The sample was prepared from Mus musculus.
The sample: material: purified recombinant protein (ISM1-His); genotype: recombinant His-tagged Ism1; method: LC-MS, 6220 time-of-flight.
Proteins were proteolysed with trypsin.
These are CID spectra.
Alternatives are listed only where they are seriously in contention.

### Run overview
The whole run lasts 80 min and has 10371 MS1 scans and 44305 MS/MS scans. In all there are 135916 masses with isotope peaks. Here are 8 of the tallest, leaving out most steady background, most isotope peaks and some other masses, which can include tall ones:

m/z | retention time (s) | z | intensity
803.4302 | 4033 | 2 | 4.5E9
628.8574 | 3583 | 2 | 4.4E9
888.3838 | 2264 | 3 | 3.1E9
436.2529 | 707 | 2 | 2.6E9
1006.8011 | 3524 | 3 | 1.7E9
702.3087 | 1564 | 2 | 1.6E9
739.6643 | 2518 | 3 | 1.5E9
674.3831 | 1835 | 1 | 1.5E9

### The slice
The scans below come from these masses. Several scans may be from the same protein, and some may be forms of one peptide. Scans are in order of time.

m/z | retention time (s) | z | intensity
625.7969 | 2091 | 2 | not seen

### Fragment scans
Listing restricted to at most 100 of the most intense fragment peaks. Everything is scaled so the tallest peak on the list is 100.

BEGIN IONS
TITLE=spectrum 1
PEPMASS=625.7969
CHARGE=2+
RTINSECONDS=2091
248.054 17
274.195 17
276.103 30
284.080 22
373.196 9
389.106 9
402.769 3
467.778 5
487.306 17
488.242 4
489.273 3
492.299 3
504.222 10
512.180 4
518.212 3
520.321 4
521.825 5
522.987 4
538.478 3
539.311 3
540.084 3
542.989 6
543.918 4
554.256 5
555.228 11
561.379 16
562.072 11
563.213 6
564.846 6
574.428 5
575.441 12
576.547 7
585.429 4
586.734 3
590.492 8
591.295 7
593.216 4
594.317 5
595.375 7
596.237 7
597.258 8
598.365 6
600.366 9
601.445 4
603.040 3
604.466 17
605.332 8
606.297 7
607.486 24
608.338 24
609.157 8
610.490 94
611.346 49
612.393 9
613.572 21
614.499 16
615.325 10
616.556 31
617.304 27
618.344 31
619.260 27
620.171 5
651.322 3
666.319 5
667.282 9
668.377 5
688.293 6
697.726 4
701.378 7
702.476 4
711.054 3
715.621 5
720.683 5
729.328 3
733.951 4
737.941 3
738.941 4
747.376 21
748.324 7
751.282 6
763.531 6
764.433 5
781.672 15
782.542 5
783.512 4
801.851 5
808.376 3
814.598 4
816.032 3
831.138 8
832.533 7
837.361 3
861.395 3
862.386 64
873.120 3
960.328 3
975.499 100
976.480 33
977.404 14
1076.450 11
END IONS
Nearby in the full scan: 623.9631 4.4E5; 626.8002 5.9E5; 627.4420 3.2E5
Putative peptide: TC[+71.0371]LDEMNVVR (probable)
Explained peaks: {"y2": 274.20, "b2": 276.10, "y4": 487.31, "y8²⁺": 488.24, "b4": 504.22, "p-NH3²⁺": 617.30, "y5": 618.34, "y6": 747.38, "y7": 862.39, "y8": 975.50, "b8": 977.40, "b9": 1076.45}

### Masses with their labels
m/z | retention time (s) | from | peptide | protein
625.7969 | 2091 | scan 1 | TC[+71.0371]LDEMNVVR | Nell2